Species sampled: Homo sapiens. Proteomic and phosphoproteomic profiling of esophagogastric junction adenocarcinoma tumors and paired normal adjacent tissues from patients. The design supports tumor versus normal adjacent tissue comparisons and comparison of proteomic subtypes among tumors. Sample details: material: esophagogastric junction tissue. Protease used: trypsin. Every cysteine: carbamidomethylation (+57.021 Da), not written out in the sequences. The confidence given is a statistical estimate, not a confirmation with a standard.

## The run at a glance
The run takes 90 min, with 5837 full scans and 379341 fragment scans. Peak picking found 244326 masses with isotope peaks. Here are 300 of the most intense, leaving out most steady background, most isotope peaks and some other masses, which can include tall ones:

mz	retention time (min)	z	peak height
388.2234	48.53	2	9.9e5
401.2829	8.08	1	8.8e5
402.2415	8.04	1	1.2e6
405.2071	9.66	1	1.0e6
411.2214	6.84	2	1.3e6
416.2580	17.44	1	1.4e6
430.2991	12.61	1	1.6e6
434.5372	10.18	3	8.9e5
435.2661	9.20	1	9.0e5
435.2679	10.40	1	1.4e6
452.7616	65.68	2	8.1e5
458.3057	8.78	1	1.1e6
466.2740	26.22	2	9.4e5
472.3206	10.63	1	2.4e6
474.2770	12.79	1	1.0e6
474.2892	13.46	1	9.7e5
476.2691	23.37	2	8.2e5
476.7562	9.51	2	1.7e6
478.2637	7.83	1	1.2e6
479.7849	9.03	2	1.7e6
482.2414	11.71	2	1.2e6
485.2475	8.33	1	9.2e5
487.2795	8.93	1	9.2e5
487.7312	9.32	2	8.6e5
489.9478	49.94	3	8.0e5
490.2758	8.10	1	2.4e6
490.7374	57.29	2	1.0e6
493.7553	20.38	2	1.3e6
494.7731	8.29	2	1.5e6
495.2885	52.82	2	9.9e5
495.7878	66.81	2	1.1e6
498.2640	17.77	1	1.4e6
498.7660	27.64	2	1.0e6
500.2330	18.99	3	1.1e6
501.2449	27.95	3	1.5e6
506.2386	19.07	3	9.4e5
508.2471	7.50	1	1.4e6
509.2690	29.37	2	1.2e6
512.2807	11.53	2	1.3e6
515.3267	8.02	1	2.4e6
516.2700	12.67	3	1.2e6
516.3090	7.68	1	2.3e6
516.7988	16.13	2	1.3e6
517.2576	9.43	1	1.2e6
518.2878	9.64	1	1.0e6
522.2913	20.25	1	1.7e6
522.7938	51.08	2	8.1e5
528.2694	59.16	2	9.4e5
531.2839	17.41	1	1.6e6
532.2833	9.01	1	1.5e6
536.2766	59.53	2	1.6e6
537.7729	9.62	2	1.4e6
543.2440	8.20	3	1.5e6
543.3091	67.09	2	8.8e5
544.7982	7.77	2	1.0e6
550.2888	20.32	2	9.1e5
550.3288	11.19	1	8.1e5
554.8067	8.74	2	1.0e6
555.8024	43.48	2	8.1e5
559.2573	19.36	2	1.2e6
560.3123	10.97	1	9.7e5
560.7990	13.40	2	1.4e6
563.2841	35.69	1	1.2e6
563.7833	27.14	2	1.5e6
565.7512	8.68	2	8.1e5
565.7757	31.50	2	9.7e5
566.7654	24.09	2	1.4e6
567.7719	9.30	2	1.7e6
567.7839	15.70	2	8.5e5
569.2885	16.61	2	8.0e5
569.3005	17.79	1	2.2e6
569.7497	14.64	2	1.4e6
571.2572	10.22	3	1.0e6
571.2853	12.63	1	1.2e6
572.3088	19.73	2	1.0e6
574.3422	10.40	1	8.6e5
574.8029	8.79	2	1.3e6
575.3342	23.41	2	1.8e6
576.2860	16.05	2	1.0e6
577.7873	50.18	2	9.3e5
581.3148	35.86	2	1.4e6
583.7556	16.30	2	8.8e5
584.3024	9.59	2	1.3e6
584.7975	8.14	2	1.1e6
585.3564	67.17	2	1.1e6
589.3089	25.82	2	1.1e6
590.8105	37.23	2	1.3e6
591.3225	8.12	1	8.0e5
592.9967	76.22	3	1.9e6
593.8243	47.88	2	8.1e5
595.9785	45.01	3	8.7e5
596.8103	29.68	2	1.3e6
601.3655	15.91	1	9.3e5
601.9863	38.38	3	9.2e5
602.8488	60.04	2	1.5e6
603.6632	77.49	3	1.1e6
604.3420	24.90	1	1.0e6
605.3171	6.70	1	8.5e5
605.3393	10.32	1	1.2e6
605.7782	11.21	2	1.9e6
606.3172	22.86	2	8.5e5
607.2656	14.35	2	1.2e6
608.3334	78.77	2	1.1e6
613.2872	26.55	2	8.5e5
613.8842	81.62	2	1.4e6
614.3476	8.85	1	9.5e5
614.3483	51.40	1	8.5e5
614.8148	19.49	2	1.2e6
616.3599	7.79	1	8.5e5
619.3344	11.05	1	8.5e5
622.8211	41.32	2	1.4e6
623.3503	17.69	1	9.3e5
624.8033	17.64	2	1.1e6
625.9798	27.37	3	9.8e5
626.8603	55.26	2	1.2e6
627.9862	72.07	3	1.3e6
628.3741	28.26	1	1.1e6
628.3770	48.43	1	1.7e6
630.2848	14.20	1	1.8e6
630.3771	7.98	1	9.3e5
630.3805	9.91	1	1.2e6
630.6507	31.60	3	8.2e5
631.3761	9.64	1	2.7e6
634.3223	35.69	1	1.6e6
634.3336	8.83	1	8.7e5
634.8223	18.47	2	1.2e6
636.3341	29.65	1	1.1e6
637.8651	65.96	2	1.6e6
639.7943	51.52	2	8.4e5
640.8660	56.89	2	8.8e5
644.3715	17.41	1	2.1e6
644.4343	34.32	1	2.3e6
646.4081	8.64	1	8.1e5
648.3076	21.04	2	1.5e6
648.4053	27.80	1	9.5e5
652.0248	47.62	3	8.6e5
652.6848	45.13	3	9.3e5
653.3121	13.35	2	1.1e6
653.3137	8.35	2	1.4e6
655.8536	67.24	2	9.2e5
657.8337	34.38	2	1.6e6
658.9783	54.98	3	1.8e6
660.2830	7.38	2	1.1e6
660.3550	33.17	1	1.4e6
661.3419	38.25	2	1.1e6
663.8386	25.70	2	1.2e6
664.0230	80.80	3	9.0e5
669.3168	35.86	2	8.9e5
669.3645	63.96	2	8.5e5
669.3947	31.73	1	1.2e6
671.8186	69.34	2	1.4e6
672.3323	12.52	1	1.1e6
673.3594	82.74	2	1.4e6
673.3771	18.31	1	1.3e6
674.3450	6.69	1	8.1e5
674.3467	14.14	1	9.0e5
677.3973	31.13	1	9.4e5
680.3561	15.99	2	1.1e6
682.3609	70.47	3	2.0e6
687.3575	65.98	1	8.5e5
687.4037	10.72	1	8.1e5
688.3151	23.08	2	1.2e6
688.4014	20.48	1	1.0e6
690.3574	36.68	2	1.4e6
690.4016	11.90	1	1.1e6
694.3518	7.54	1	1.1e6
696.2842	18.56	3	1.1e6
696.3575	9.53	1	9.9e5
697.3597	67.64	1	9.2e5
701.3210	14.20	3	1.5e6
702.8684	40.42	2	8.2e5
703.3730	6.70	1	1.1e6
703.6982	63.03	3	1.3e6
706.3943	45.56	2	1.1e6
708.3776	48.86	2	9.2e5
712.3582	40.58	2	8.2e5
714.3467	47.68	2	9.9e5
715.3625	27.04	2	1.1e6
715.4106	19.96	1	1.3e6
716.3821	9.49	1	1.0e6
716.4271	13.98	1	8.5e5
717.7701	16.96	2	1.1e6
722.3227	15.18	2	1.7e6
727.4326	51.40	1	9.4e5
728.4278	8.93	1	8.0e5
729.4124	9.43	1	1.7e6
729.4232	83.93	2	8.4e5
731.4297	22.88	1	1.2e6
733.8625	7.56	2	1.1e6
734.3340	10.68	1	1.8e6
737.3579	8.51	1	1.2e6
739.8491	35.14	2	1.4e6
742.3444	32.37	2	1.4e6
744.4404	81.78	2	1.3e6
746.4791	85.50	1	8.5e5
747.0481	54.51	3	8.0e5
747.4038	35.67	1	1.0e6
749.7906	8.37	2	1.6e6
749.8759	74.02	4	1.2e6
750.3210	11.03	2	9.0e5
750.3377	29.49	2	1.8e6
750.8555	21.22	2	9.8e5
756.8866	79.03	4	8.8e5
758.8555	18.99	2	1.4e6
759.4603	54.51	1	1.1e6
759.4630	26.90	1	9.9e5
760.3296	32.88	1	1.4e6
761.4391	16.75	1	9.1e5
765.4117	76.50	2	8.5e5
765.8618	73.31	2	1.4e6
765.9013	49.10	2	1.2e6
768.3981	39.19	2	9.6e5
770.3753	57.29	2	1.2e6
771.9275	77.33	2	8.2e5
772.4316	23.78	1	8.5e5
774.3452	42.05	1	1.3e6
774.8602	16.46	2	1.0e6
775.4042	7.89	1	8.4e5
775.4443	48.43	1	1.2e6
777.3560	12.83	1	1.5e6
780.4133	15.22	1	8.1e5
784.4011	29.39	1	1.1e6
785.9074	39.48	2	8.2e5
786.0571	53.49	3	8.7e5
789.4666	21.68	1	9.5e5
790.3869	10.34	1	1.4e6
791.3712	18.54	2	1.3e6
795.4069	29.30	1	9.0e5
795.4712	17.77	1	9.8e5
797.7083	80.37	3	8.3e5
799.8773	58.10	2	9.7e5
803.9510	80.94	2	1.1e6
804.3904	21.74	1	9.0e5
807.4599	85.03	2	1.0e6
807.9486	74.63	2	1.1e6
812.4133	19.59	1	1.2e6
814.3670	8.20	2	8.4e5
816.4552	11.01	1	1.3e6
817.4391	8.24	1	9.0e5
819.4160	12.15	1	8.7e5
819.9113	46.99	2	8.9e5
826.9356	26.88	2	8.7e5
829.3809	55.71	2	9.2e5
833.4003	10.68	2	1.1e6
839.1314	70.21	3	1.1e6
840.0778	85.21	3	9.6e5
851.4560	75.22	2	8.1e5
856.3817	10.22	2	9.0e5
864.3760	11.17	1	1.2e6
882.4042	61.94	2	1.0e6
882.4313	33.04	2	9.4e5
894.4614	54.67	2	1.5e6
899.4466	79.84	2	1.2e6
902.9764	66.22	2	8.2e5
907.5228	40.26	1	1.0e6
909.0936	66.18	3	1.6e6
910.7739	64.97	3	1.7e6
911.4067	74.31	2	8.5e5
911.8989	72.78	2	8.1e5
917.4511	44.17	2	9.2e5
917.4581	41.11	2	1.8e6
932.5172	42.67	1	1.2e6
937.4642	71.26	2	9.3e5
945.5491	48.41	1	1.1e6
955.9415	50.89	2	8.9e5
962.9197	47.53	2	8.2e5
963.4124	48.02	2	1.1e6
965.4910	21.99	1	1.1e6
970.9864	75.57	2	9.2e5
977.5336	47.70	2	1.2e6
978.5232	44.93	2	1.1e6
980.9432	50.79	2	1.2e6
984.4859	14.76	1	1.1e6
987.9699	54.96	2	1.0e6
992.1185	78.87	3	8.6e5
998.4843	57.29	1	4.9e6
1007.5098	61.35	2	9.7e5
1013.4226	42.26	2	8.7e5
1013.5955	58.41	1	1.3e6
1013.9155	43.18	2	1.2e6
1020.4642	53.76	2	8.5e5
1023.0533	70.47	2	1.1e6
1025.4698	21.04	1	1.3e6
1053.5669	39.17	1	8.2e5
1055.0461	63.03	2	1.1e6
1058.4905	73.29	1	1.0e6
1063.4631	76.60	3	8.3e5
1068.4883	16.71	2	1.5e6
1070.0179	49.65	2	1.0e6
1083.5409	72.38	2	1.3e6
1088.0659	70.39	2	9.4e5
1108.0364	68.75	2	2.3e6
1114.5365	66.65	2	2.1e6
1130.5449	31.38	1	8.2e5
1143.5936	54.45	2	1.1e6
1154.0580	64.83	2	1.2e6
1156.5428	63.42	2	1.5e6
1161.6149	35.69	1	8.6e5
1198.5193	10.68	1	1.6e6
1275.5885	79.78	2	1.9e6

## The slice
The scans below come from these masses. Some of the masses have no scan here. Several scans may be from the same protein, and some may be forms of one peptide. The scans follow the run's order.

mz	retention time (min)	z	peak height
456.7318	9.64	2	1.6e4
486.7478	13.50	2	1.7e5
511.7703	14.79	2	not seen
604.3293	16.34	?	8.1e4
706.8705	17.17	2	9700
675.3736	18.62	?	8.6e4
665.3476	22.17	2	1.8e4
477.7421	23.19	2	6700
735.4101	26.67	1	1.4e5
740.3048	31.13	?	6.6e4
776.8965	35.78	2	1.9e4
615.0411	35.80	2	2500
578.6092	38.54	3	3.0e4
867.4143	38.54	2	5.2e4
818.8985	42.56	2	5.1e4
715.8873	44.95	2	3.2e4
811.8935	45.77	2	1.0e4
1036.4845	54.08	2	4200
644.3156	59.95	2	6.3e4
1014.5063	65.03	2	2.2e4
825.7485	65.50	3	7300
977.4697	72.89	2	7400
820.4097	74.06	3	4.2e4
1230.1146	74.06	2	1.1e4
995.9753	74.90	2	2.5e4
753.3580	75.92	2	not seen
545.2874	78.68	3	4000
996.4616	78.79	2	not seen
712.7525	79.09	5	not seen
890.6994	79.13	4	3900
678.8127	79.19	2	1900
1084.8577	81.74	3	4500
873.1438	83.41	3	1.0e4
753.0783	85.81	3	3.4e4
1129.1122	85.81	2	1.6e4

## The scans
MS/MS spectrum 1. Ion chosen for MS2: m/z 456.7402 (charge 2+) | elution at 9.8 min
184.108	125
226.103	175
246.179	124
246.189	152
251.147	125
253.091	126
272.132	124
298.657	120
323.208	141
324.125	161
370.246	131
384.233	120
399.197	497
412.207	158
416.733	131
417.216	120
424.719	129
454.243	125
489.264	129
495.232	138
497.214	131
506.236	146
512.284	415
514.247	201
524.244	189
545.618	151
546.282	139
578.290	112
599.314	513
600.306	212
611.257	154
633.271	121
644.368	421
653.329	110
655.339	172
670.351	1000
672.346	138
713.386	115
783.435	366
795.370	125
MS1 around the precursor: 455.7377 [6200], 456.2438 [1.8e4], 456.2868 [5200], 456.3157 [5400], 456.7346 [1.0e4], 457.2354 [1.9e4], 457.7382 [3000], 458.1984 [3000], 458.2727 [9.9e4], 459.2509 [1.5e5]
Peptide call: ELASLHDK (secure, 99%)
Protein: Syntaxin-16 (STX16, O14662)
Identified fragments: 399.20 y3, 512.28 y4, 599.31 y5, 653.33 y6-NH3, 670.35 y6, 783.44 y7

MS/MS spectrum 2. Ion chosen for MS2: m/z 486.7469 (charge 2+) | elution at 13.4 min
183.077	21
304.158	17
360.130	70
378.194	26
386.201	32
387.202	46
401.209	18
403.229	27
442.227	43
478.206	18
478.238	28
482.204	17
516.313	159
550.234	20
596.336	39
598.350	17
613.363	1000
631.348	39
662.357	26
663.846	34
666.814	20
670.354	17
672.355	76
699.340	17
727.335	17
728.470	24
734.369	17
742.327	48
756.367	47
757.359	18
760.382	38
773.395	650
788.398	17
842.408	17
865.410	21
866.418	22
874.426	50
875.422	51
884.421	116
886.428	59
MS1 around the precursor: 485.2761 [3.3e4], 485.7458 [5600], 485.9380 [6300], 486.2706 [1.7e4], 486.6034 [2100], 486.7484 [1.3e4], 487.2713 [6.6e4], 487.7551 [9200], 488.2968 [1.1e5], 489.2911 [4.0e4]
Peptide call: AQCPIVER (secure, 99%)
Protein: Small ribosomal subunit protein uS7 (RPS5, P46782)
Identified fragments: 183.08 b2-NH3, 304.16 y2, 360.13 b3, 378.19 y6-H2O²⁺, 386.20 y3-NH3, 387.20 y6²⁺, 403.23 y3, 442.23 y7-H2O²⁺, 478.24 prec-NH3²⁺, 516.31 y4, 596.34 y5-NH3, 613.36 y5, 756.37 y6-NH3, 773.40 y6, 884.42 y7-NH3

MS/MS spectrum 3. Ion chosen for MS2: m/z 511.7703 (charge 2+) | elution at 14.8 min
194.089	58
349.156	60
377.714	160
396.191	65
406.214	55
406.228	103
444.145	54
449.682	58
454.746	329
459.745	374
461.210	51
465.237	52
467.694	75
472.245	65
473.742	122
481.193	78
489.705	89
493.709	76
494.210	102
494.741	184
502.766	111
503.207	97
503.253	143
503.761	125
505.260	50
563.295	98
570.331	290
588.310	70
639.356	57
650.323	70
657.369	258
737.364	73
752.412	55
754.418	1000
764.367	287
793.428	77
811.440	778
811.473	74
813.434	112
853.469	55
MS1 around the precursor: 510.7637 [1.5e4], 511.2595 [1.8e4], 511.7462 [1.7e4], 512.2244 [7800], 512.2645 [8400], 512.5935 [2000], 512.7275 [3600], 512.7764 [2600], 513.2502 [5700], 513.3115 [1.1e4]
Peptide call: NPGPSGPQLR (probable, 95%)
Protein: Syntaxin-12 (STX12, Q86Y82)
Identified fragments: 194.09 b2-H2O, 349.16 b4-NH3, 377.71 y7²⁺, 406.23 y8²⁺, 454.75 y9²⁺, 502.77 prec-H2O²⁺, 503.25 prec-NH3²⁺, 570.33 y5, 639.36 y6-H2O, 657.37 y6, 754.42 y7, 793.43 y8-H2O, 811.44 y8

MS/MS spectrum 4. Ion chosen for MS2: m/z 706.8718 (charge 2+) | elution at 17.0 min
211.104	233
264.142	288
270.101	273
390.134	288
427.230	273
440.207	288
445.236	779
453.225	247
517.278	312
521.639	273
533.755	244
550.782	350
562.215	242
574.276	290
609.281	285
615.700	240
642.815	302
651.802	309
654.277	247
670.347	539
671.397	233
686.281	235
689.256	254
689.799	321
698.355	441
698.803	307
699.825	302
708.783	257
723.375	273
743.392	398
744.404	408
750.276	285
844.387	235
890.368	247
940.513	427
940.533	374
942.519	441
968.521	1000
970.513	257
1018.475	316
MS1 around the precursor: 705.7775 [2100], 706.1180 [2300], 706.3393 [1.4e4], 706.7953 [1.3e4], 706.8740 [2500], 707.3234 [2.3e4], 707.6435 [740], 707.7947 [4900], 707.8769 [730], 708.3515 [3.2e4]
Peptide call: RIPSTDANLPSGGK (outside chance, 35%)
Protein: Ras-related protein Rab-22A (RAB22A, Q9UL26), if the peptide is right
Identified fragments: 427.23 y5-H2O, 445.24 y5, 670.35 b6, 698.36 prec-NH3²⁺, 723.38 b7-H2O, 743.39 y8, 968.52 b9

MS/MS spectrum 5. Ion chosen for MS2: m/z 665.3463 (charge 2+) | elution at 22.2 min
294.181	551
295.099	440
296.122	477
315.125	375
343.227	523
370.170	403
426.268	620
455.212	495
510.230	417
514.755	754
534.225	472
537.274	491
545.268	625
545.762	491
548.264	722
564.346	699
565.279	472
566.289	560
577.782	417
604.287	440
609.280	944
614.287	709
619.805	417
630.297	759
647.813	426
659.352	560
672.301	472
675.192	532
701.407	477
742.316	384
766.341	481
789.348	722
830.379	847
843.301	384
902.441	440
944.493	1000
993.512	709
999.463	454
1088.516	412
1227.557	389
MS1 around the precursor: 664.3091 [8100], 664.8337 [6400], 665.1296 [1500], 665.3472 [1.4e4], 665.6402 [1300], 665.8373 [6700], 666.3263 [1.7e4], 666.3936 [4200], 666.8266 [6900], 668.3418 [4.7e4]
Peptide call: ISNAQDHLLYR (probable, 90%)
Protein: TLC domain-containing protein 1 (TLCD1, Q96CP7)
Identified fragments: 564.35 y4, 701.41 y5, 766.34 b7, 944.49 y7

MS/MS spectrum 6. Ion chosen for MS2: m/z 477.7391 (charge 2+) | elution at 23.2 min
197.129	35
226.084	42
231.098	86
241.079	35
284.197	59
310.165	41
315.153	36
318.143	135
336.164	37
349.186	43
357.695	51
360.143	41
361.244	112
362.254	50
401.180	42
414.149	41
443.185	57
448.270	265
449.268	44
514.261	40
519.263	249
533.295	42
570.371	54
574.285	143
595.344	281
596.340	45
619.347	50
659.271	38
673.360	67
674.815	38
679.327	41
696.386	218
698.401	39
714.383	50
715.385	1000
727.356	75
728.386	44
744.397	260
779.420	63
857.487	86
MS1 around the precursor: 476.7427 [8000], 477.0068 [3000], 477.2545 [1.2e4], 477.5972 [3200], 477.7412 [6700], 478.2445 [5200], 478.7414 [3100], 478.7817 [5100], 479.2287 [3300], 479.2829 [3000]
Peptide call: EETFSTLK (secure, 99%)
Protein: Ras-related protein Rab-22A (RAB22A, Q9UL26)
Identified fragments: 231.10 a2, 241.08 b2-H2O, 360.14 b3, 361.24 y3, 448.27 y4, 595.34 y5, 696.39 y6

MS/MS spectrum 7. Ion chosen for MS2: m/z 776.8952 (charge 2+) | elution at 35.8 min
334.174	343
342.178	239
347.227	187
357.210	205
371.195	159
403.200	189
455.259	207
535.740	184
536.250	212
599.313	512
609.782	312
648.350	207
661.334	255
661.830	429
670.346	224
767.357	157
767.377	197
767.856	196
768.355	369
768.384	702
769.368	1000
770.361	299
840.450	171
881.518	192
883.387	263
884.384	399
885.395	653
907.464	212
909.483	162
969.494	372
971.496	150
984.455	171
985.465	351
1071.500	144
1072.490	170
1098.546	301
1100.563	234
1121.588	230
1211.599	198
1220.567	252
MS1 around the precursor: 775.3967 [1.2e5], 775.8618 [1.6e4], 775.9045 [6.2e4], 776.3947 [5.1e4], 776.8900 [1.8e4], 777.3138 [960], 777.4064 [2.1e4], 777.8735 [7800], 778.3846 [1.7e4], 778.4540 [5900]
Peptide call: NVQLEEQISDLHK (secure, 99%)
Protein: TNF receptor-associated factor 5 (TRAF5, O00463)
Identified fragments: 342.18 b3, 455.26 b4, 599.31 y5, 661.33 y11-H2O²⁺, 661.83 y11-NH3²⁺, 670.35 y11²⁺, 768.38 prec-NH3²⁺, 840.45 y7, 969.49 y8, 1098.55 y9

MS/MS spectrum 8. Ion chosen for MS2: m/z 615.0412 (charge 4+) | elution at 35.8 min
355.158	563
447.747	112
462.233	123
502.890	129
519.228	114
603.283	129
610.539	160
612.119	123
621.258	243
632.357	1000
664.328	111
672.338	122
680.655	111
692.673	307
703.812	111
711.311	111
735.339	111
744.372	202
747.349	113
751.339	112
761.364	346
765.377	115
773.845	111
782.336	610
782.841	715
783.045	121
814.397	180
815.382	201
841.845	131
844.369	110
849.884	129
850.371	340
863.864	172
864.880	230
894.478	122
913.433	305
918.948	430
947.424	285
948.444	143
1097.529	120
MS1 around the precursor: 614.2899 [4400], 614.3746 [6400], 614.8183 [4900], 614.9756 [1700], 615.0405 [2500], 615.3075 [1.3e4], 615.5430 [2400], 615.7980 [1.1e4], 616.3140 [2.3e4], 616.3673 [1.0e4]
Peptide call: no peptide assigned

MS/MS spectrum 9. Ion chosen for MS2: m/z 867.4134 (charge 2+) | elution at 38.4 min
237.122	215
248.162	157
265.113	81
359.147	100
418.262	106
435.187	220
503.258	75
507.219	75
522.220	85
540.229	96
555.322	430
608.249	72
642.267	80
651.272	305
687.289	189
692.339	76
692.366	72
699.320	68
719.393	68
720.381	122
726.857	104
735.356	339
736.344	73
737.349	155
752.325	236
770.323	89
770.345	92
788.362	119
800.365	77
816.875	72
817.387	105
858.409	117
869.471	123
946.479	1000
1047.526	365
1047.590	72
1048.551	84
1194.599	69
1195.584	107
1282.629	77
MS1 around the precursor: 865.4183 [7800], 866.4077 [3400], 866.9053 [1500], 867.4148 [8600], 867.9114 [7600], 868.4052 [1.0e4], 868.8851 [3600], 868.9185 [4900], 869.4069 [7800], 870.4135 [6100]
Peptide call: TYSTSFTPMYHAVTK (secure, 99%)
Protein: Glutathione reductase, mitochondrial (GSR, P00390)
Identified fragments: 237.12 a2, 248.16 y2, 265.11 b2, 418.26 y4, 435.19 b4-H2O, 522.22 b5-H2O, 540.23 b5, 555.32 y5, 687.29 b6, 726.86 y13-NH3²⁺, 735.36 y13²⁺, 770.35 b7-H2O, 816.88 y14²⁺, 858.41 prec-H2O²⁺, 946.48 y8, 1047.53 y9, 1194.60 y10

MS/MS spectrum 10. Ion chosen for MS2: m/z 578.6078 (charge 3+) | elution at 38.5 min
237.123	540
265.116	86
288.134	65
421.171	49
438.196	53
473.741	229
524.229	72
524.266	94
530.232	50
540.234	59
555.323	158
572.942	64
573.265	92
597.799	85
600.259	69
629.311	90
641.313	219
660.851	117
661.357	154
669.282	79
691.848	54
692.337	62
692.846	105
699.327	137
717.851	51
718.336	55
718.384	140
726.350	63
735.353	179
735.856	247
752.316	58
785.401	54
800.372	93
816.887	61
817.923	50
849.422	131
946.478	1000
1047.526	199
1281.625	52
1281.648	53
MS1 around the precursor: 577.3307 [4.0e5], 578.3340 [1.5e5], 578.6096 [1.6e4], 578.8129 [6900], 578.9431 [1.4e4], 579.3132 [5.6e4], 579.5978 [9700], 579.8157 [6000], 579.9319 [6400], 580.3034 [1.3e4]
The same neutral mass as scan 9, in a different charge state and at about the same time. Shared peaks include that scan's b2, b5, y5, y8, y9, y13²⁺ and y14²⁺.
Peptide call: TYSTSFTPMYHAVTK (secure, 99%)
Protein: Glutathione reductase, mitochondrial (GSR, P00390)
Identified fragments: 237.12 a2, 265.12 b2, 473.74 y8²⁺, 524.27 y9²⁺, 540.23 b5, 555.32 y5, 597.80 y10²⁺, 600.26 int PMYHA, 641.31 y11²⁺, 669.28 b6-H2O, 699.33 int PMYHAV, 718.38 y6, 726.35 y13-H2O²⁺, 735.35 y13²⁺, 735.86 y13²⁺ M+1, 816.89 y14²⁺, 849.42 y7, 946.48 y8, 1047.53 y9, 1281.63 y11

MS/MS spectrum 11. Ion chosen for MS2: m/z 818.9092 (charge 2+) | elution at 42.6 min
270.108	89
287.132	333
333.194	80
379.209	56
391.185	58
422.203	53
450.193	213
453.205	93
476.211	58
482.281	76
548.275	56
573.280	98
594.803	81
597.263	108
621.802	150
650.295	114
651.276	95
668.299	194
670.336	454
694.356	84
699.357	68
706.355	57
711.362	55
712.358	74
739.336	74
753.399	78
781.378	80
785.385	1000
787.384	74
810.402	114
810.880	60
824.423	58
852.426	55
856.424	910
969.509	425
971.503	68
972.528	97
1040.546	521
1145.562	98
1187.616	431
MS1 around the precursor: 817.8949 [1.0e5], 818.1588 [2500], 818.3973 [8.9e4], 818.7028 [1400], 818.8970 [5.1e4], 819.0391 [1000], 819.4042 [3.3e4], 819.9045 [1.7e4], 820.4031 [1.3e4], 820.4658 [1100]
Peptide call: SQAYFALASTDGHLR (secure, 99%)
Protein: WD repeat-containing protein 43 (WDR43, Q15061)
Identified fragments: 270.11 b3-NH3, 287.13 b3, 422.20 a4, 450.19 b4, 482.28 y4, 597.26 b5, 650.30 b6-H2O, 651.28 b6-NH3, 668.30 b6, 711.36 y13²⁺, 781.38 b7, 785.39 y7, 810.40 prec-NH3²⁺, 824.42 a8, 852.43 b8, 856.42 y8, 969.51 y9, 1040.55 y10, 1187.62 y11

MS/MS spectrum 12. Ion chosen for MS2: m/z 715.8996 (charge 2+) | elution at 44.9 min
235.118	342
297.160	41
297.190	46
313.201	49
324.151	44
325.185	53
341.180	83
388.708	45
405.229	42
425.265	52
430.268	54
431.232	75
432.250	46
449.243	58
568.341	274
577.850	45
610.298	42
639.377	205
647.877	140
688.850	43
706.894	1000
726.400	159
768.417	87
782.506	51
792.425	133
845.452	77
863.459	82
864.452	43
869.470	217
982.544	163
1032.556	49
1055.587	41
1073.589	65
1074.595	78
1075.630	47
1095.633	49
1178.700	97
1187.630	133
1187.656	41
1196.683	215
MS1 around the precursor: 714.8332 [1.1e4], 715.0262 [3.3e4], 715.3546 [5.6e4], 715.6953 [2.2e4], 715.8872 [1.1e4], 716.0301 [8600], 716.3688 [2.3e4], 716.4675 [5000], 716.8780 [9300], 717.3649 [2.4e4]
Peptide call: unidentified

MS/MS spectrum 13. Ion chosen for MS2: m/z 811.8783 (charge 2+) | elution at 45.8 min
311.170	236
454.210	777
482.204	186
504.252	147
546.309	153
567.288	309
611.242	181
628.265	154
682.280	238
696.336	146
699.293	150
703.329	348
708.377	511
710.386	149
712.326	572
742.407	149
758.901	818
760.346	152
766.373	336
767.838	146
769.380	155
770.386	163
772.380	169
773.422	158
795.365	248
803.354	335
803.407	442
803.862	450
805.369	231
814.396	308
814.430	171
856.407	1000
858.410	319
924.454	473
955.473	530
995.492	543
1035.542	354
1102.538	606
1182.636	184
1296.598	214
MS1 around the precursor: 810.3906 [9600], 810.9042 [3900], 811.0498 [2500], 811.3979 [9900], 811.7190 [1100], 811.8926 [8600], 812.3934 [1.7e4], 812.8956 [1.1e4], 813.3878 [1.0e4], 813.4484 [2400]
Peptide call: AQQGNEALDEICFK (probable, 90%)
Protein: Integrator complex subunit 8 (INTS8, Q75QN2)
Identified fragments: 454.21 y3, 482.20 b5-NH3, 567.29 y4, 611.24 b6-NH3, 628.27 b6, 682.28 b7-NH3, 696.34 y5, 699.29 b7, 703.33 y12-H2O²⁺, 712.33 y12²⁺, 767.84 y13-NH3²⁺, 795.37 b8-NH3, 803.35 prec-NH3²⁺, 803.86 prec-NH3²⁺ M+1, 924.45 y7, 995.49 y8

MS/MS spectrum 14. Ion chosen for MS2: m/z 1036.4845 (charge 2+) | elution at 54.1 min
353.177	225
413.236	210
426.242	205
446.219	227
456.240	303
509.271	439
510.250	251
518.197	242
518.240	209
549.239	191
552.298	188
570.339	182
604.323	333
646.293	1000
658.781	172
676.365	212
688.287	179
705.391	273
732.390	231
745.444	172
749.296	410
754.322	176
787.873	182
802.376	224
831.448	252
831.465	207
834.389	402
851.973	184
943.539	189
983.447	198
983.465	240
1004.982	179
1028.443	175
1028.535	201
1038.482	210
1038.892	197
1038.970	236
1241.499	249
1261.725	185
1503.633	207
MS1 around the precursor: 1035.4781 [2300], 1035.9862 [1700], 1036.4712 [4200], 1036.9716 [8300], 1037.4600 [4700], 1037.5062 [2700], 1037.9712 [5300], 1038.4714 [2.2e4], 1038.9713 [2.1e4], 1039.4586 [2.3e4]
Peptide call: EVLNLYVYCSNAPGCNAK (probable, 90%)
Protein: TNF receptor-associated factor 5 (TRAF5, O00463)
Identified fragments: 456.24 b4, 549.24 y5, 552.30 b5-NH3, 646.29 y6, 732.39 b6, 831.47 b7, 1241.50 y11, 1503.63 y13

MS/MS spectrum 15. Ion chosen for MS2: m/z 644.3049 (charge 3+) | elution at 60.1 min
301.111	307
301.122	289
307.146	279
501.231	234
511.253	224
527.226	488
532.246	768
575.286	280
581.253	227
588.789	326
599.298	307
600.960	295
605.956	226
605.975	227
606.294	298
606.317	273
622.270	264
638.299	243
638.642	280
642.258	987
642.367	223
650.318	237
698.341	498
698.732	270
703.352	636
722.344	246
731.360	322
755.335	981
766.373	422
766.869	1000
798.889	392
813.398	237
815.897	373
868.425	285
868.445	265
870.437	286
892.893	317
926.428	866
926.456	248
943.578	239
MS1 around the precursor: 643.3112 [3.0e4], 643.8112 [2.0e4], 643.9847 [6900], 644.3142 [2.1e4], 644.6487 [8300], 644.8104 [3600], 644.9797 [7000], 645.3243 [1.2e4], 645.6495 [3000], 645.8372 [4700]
Peptide call: DGQVHLFEHILN(+0.98)GYCK (secure, 99%)
Protein: WD repeat-containing protein 43 (WDR43, Q15061)
Identified fragments: 301.11 b3, 307.15 y2, 527.23 y4, 532.25 b9²⁺, 588.79 b10²⁺, 638.30 prec-H2O³⁺, 638.64 prec-NH3³⁺, 642.26 y5, 650.32 b6, 722.34 b13-H2O²⁺, 731.36 b13²⁺, 755.34 y6, 766.37 y12²⁺, 815.90 y13²⁺, 868.43 y7, 892.89 b15²⁺, 926.43 b8

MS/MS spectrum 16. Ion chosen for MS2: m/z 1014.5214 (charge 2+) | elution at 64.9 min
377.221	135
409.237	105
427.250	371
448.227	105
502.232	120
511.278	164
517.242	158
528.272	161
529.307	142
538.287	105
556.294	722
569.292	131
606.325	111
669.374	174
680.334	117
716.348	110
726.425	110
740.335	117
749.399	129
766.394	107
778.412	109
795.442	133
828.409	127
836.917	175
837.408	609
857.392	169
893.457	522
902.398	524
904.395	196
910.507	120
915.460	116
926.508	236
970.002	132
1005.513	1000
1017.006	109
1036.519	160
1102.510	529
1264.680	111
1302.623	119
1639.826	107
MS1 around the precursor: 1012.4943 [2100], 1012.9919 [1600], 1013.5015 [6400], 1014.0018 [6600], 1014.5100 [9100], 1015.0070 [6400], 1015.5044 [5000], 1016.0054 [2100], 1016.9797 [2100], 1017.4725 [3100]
Peptide call: ELIAEIGSLSLHCTIDEK (probable, 90%)
Protein: Integrator complex subunit 8 (INTS8, Q75QN2)
Identified fragments: 409.24 b4-H2O, 427.25 b4, 538.29 b5-H2O, 556.29 b5, 669.37 b6, 680.33 y12²⁺, 828.41 y15-NH3²⁺, 836.92 y15²⁺, 893.46 y16²⁺, 902.40 y7, 926.51 b9, 1005.51 prec-H2O²⁺, 1102.51 y9, 1302.62 y11

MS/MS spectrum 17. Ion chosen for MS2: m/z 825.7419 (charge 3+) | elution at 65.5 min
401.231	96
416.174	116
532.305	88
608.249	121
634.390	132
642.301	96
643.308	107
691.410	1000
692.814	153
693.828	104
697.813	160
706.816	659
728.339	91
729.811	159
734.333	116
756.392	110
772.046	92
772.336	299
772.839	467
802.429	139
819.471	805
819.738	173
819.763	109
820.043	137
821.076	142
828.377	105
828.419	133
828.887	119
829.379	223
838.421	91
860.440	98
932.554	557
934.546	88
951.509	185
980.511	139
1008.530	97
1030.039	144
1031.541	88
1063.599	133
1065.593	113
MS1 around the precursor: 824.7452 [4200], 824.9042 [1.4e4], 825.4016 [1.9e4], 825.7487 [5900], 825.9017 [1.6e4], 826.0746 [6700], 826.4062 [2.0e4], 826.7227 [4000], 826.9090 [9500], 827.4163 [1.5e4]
Peptide call: VVGIHM(+15.99)QGLGCDEMLQGFAVAVK (probable, 90%)
Protein: Glutathione reductase, mitochondrial (GSR, P00390)
Identified fragments: 532.31 y10²⁺, 634.39 y6, 642.30 b12²⁺, 691.41 y7, 697.81 b13-H2O²⁺, 706.82 b13²⁺, 772.34 b14²⁺, 772.84 b14²⁺ M+1, 819.47 y8, 819.74 prec-H2O³⁺, 828.89 b15²⁺, 838.42 b8, 932.55 y9, 951.51 b9, 1008.53 b10, 1063.60 y10

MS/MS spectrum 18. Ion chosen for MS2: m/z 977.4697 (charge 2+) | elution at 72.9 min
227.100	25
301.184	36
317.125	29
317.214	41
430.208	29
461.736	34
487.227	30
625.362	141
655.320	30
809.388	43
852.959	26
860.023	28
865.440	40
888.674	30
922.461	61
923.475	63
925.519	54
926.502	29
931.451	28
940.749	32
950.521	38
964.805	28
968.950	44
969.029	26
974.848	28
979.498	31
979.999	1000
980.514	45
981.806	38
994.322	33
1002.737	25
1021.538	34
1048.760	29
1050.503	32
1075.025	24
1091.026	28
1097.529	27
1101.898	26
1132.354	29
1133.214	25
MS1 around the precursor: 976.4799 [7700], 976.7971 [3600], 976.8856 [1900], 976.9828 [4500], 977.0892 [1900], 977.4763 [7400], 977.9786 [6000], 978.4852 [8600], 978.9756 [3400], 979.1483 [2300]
Peptide call: MQGLGCDEMLQGFAVAVK (uncertain, 45%)
Protein: Glutathione reductase, mitochondrial (GSR, P00390), if the peptide is right
Identified fragments: 317.13 b3, 317.21 y3, 430.21 b4, 487.23 b5, 968.95 prec-NH3²⁺

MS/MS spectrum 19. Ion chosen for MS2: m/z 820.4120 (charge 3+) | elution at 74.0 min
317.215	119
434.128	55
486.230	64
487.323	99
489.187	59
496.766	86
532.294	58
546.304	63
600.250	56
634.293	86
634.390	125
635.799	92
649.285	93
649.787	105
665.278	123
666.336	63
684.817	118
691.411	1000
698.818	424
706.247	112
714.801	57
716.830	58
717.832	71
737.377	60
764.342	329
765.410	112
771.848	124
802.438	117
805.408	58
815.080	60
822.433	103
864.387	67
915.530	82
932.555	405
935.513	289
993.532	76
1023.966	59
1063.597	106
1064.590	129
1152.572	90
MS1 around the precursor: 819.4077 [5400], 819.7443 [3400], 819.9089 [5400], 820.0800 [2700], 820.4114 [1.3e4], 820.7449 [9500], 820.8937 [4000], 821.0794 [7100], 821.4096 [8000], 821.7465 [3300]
Relative to scan 17, this peptide measures about 15.99 Da lighter. Shared peaks include scan 17's y6, y7, y9, y10 and y10²⁺. Moved by the same mass, divided by the ion's charge: scan 17's b8 to 822.43, b9 to 935.51, b12²⁺ to 634.29, b13²⁺ to 698.82, b14²⁺ to 764.34.
Peptide call: VVGIHMQGLGCDEMLQGFAVAVK (secure, 99%)
Protein: Glutathione reductase, mitochondrial (GSR, P00390)
Identified fragments: 317.22 y3, 487.32 y5, 496.77 b10²⁺, 532.29 y10²⁺, 634.29 b12²⁺, 634.39 y6, 691.41 y7, 698.82 b13²⁺, 764.34 b14²⁺, 765.41 b7, 802.44 y8-NH3, 805.41 b8-NH3, 822.43 b8, 915.53 y9-NH3, 932.56 y9, 935.51 b9, 1063.60 y10, 1064.59 y10 M+1, 1152.57 b11

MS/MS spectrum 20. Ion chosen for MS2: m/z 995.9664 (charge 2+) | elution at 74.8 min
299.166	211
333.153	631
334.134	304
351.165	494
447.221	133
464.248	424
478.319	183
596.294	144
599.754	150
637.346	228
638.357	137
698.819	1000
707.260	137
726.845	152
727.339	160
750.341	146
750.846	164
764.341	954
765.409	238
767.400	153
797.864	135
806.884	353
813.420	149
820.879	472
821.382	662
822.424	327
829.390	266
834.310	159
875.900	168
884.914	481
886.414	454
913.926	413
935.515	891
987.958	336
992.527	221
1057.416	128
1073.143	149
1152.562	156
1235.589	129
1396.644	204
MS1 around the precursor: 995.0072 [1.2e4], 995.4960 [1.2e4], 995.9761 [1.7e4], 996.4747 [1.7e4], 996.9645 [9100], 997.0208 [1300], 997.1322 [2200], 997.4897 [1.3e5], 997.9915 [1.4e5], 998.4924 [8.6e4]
Against scan 19, the neutral mass is about 468.30 Da lighter. Shared peaks include that scan's b7, b8, b9, b11, b13²⁺ and b14²⁺. Moved by the same mass: that scan's y9 to 464.25 (y4 here).
Peptide call: VVGIHMQGLGCDEMLQGF (secure, 99%)
Protein: Glutathione reductase, mitochondrial (GSR, P00390)
Identified fragments: 333.15 y3-H2O, 334.13 y3-NH3, 351.17 y3, 447.22 y4-NH3, 464.25 y4, 637.35 b6, 698.82 b13²⁺, 764.34 b14²⁺, 765.41 b7, 820.88 b15²⁺, 821.38 b15²⁺ M+1, 822.42 b8, 875.90 b16-H2O²⁺, 884.91 b16²⁺, 935.52 b9, 992.53 b10, 1152.56 b11, 1396.64 b13

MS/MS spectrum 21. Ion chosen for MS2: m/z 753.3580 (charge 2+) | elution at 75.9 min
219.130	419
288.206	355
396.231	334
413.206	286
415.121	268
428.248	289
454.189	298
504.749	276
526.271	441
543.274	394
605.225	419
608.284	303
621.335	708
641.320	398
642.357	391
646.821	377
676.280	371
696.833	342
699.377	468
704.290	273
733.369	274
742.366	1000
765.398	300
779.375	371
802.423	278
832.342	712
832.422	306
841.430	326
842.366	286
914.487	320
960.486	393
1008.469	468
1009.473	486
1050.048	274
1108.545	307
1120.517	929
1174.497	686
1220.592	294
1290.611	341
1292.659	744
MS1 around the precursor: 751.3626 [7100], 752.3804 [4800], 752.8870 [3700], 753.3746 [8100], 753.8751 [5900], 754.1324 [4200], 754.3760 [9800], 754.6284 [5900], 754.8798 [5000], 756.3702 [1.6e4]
Peptide call: WSTDDVQINDISL (probable, 85%)
Protein: Small ribosomal subunit protein uS7 (RPS5, P46782)
Identified fragments: 219.13 y2, 543.27 y5-H2O, 605.23 b5, 704.29 b6, 802.42 y7, 832.34 b7, 1174.50 b10

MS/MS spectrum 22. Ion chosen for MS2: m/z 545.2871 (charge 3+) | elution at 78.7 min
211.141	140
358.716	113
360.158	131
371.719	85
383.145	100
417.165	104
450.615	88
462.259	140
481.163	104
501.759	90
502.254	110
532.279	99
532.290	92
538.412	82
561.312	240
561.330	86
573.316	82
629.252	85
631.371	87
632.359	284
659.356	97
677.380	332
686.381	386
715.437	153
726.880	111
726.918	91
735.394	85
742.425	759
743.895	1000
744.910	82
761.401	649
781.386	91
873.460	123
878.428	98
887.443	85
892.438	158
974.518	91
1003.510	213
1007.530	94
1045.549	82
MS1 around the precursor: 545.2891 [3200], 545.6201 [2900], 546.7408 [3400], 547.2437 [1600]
Peptide call: FDLRPLMEAVDTVK (secure, 99%)
Protein: TNF receptor-associated factor 5 (TRAF5, O00463)
Identified fragments: 371.72 b6²⁺, 462.26 y4, 501.76 b8²⁺, 532.29 b4, 561.33 y5, 632.36 y6, 677.38 y12-H2O²⁺, 686.38 y12²⁺, 735.39 y13-NH3²⁺, 742.43 b6, 743.90 y13²⁺, 761.40 y7, 873.46 b7, 892.44 y8

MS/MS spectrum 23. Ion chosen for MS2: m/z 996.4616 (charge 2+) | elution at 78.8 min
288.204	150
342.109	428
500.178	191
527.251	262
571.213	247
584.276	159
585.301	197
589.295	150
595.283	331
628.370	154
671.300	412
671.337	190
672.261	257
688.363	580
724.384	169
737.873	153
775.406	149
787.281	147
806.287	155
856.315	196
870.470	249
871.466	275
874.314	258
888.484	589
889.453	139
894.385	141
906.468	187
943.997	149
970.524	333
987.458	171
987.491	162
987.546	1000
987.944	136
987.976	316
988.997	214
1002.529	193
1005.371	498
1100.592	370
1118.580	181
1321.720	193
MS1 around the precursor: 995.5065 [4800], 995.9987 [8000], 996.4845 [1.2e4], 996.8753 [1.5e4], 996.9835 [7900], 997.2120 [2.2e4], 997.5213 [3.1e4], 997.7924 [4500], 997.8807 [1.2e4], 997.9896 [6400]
Peptide call: PTLYNVSLVMSDTAGTCY (secure, 99%)
Protein: Immunoglobulin mu heavy chain (P0DOX6)
Identified fragments: 342.11 y2, 500.18 y4, 571.21 y5, 589.30 b5, 671.34 b6-NH3, 672.26 y6, 688.36 b6, 775.41 b7, 787.28 y7, 856.32 y8-H2O, 870.47 b8-H2O, 871.47 b8-NH3, 874.31 y8, 888.48 b8, 970.52 b9-NH3, 987.46 prec-H2O²⁺, 987.55 b9, 987.94 prec-NH3²⁺, 1005.37 y9, 1100.59 b10-H2O, 1118.58 b10

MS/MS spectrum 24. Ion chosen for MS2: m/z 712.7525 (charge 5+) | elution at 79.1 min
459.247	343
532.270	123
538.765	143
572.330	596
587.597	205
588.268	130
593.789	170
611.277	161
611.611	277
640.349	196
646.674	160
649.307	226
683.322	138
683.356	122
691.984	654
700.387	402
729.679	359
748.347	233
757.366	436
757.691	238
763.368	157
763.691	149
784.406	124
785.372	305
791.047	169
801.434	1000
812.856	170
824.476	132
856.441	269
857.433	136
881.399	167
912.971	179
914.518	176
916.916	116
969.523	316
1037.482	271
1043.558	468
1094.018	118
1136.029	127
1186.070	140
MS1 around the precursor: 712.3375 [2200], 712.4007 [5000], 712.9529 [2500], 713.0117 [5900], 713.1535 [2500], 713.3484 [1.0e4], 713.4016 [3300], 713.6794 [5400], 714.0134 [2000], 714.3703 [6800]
Peptide call: HLNRPTLDDSSEEEHAIEITTQEITQLFHR (probable, 90%)
Protein: Syntaxin-16 (STX16, O14662)
Identified fragments: 459.25 y3, 572.33 y4, 587.60 b15³⁺, 611.28 b16³⁺, 611.61 b16³⁺ M+1, 683.32 b12²⁺, 683.36 y5-NH3, 691.98 b18³⁺, 700.39 y5, 729.68 b19³⁺, 763.37 b20³⁺, 784.41 y6-NH3, 801.43 y6, 914.52 y7, 1037.48 b18²⁺, 1043.56 y8, 1094.02 b19²⁺, 1136.03 b20-NH3²⁺

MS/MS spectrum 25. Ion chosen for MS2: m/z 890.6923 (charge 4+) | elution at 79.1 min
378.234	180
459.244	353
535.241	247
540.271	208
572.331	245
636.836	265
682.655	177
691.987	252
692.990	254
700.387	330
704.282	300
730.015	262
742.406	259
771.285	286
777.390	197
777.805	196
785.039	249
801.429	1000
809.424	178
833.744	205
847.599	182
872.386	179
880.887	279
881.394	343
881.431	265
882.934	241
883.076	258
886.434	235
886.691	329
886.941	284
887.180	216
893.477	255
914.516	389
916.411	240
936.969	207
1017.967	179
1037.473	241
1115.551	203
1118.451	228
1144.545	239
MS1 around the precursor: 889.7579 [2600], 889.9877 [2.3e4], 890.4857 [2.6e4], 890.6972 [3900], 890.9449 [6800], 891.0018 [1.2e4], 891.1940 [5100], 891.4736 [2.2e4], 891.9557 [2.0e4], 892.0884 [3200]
Same neutral mass as scan 24, in a different charge state and at about the same time. Shared peaks include scan 24's b18²⁺, b18³⁺, y3, y4, y5, y6 and y7.
Peptide call: HLNRPTLDDSSEEEHAIEITTQEITQLFHR (probable, 90%)
Protein: Syntaxin-16 (STX16, O14662)
Identified fragments: 459.24 y3, 572.33 y4, 636.84 y10²⁺, 691.99 b18³⁺, 700.39 y5, 801.43 y6, 872.39 b15-NH3²⁺, 880.89 b15²⁺, 881.39 b15²⁺ M+1, 886.43 prec-NH3⁴⁺, 886.69 prec-NH3⁴⁺ M+1, 886.94 prec-NH3⁴⁺ M+2, 914.52 y7, 916.41 b16²⁺, 1037.47 b18²⁺, 1144.55 b20²⁺

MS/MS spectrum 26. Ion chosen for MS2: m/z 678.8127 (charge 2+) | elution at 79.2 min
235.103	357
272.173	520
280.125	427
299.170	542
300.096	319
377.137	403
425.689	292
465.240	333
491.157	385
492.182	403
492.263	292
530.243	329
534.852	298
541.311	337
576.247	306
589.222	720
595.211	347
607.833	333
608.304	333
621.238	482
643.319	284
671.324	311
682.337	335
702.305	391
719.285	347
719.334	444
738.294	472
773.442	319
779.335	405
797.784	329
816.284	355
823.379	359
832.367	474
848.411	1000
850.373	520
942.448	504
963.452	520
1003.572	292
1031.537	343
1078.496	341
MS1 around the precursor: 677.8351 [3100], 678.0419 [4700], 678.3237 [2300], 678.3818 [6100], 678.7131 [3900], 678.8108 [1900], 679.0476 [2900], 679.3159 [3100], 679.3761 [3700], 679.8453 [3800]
Peptide call: LMNDFSAALNNF (favoured, 80%)
Protein: Syntaxin-12 (STX12, Q86Y82), if the peptide is right
Identified fragments: 280.13 y2, 719.33 y7-NH3, 779.34 b7, 832.37 b8-H2O, 850.37 b8, 963.45 b9

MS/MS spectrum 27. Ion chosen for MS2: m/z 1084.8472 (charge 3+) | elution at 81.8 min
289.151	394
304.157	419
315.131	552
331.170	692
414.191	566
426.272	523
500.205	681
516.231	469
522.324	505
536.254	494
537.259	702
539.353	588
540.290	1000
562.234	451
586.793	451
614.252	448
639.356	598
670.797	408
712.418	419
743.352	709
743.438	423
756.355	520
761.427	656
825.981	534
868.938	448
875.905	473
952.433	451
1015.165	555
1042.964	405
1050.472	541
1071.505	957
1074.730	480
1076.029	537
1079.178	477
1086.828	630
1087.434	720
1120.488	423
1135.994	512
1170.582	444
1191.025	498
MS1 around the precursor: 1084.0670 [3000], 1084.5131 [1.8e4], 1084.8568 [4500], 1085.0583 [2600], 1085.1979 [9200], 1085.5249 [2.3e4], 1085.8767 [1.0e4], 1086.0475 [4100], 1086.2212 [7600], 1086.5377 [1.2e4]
Peptide call: DLAMMIHDQGDLIDSIEANVESSEVHVER (probable, 90%)
Protein: Syntaxin-12 (STX12, Q86Y82)
Identified fragments: 304.16 y2, 315.13 int EAN, 536.25 y9²⁺, 540.29 y4, 562.23 b5, 614.25 b11²⁺, 639.36 y5, 670.80 b12²⁺, 875.91 b16-H2O²⁺, 1071.51 y9, 1079.18 prec-NH3³⁺, 1170.58 y10, 1191.03 b22-NH3²⁺

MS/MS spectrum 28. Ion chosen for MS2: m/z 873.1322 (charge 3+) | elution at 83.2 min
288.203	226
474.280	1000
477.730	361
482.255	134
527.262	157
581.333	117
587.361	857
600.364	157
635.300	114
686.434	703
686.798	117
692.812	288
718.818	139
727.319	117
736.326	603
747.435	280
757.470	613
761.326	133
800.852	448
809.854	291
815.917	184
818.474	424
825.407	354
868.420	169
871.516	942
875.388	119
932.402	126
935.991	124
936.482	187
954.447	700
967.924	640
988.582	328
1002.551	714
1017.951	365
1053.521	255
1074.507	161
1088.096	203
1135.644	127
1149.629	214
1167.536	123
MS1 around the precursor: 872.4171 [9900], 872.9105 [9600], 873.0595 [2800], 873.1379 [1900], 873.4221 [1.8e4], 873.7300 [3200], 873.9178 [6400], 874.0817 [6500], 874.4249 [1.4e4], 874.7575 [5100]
Peptide call: IAGSNPDLKPVQDFFGLAFPGSVLK (probable, 90%)
Protein: Phospholipid-transporting ATPase ABCA1 (ABCA1, O95477)
Identified fragments: 600.36 y6, 747.44 y7, 818.47 y8, 935.99 b18²⁺, 988.58 y10, 1088.10 y20²⁺, 1135.64 y11
Looks chimeric with: STHALSEVEVESDSFMNAVLWLR/3 at m/z 874.09, with 288.20 y2, 474.28 y3, 587.36 y4, 686.43 y5, 757.47 y6, 825.41 b8, 871.52 y7, 954.45 b9, 1002.55 y8, 1053.52 b10

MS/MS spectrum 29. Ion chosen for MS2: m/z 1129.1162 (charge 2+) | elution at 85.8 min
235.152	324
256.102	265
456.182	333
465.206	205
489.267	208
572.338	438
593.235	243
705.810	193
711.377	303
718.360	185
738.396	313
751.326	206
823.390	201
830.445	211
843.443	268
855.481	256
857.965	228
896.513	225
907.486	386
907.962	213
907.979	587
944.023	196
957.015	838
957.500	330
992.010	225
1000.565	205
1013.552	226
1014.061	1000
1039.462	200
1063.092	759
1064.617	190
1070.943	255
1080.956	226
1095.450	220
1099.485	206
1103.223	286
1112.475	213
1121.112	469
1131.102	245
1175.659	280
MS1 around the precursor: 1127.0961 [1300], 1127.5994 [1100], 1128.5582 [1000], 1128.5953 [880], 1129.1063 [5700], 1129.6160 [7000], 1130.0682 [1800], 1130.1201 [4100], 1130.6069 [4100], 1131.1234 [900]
Peptide call: HAFEIIHLLTGENPLQVLVN (probable, 90%)
Protein: Small ribosomal subunit protein uS7 (RPS5, P46782)
Identified fragments: 572.34 y5, 711.38 b6, 738.40 b13²⁺, 830.45 b7-H2O, 843.44 b15²⁺, 896.51 y8, 907.49 b16²⁺, 957.02 b17²⁺, 1013.55 b18²⁺, 1063.09 b19²⁺, 1175.66 b10

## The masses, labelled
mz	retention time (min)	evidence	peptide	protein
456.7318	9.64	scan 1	ELASLHDK	STX16
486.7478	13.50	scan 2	AQCPIVER	RPS5
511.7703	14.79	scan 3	NPGPSGPQLR	STX12
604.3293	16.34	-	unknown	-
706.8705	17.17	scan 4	RIPSTDANLPSGGK (only a guess)	RAB22A, if the peptide is right
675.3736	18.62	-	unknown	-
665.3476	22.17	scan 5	ISNAQDHLLYR	TLCD1
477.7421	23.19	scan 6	EETFSTLK	RAB22A
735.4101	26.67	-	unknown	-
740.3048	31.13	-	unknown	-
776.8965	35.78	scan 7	NVQLEEQISDLHK	TRAF5
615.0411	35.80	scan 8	unknown	-
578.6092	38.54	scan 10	TYSTSFTPMYHAVTK	GSR
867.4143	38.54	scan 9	TYSTSFTPMYHAVTK	GSR
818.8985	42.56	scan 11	SQAYFALASTDGHLR	WDR43
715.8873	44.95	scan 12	unknown	-
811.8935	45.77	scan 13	AQQGNEALDEICFK	INTS8
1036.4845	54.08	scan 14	EVLNLYVYCSNAPGCNAK	TRAF5
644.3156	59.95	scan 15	DGQVHLFEHILN(+0.98)GYCK	WDR43
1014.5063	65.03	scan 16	ELIAEIGSLSLHCTIDEK	INTS8
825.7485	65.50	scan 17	VVGIHM(+15.99)QGLGCDEMLQGFAVAVK	GSR
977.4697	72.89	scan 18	MQGLGCDEMLQGFAVAVK (only a guess)	GSR, if the peptide is right
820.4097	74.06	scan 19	VVGIHMQGLGCDEMLQGFAVAVK	GSR
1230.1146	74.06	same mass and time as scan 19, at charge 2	VVGIHMQGLGCDEMLQGFAVAVK	GSR
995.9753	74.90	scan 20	VVGIHMQGLGCDEMLQGF	GSR
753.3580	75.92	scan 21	WSTDDVQINDISL	RPS5
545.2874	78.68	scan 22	FDLRPLMEAVDTVK	TRAF5
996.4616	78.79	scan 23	PTLYNVSLVMSDTAGTCY	Immunoglobulin mu heavy chain (P0DOX6)
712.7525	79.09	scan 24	HLNRPTLDDSSEEEHAIEITTQEITQLFHR	STX16
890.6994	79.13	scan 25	HLNRPTLDDSSEEEHAIEITTQEITQLFHR	STX16
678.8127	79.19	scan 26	LMNDFSAALNNF (uncertain)	STX12, if the peptide is right
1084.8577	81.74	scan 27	DLAMMIHDQGDLIDSIEANVESSEVHVER	STX12
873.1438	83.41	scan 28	IAGSNPDLKPVQDFFGLAFPGSVLK	ABCA1
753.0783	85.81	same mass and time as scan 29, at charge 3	HAFEIIHLLTGENPLQVLVN	RPS5
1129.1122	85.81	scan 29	HAFEIIHLLTGENPLQVLVN	RPS5

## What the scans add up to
- Scans 1, 24 and 25: 2 peptides of Syntaxin-16 (STX16, O14662). These scans cover residues 98-135 of its 325 residues.
- Scans 2, 21 and 29: 3 peptides of Small ribosomal subunit protein uS7 (RPS5, P46782). These scans cover residues 23-35, 64-71 and 95-114 of its 204 residues.
- Scans 3 and 27: 2 peptides of Syntaxin-12 (STX12, Q86Y82). These scans cover residues 11-20 and 204-232 of its 276 residues. Scan 26 may belong here too.
- Scans 7, 14 and 22: 3 peptides of TNF receptor-associated factor 5 (TRAF5, O00463). These scans cover residues 102-119, 257-269 and 340-353 of its 557 residues.
- Scans 9, 10, 17, 19 and 20: 3 peptides of Glutathione reductase, mitochondrial (GSR, P00390). These scans cover residues 442-456 and 474-496 of its 522 residues. Scan 18 may belong here too.
- Scans 11 and 15: 2 peptides of WD repeat-containing protein 43 (WDR43, Q15061). These scans cover residues 25-39 and 293-308 of its 677 residues.
- Scans 13 and 16: 2 peptides of Integrator complex subunit 8 (INTS8, Q75QN2). These scans cover residues 283-300 and 370-383 of its 995 residues.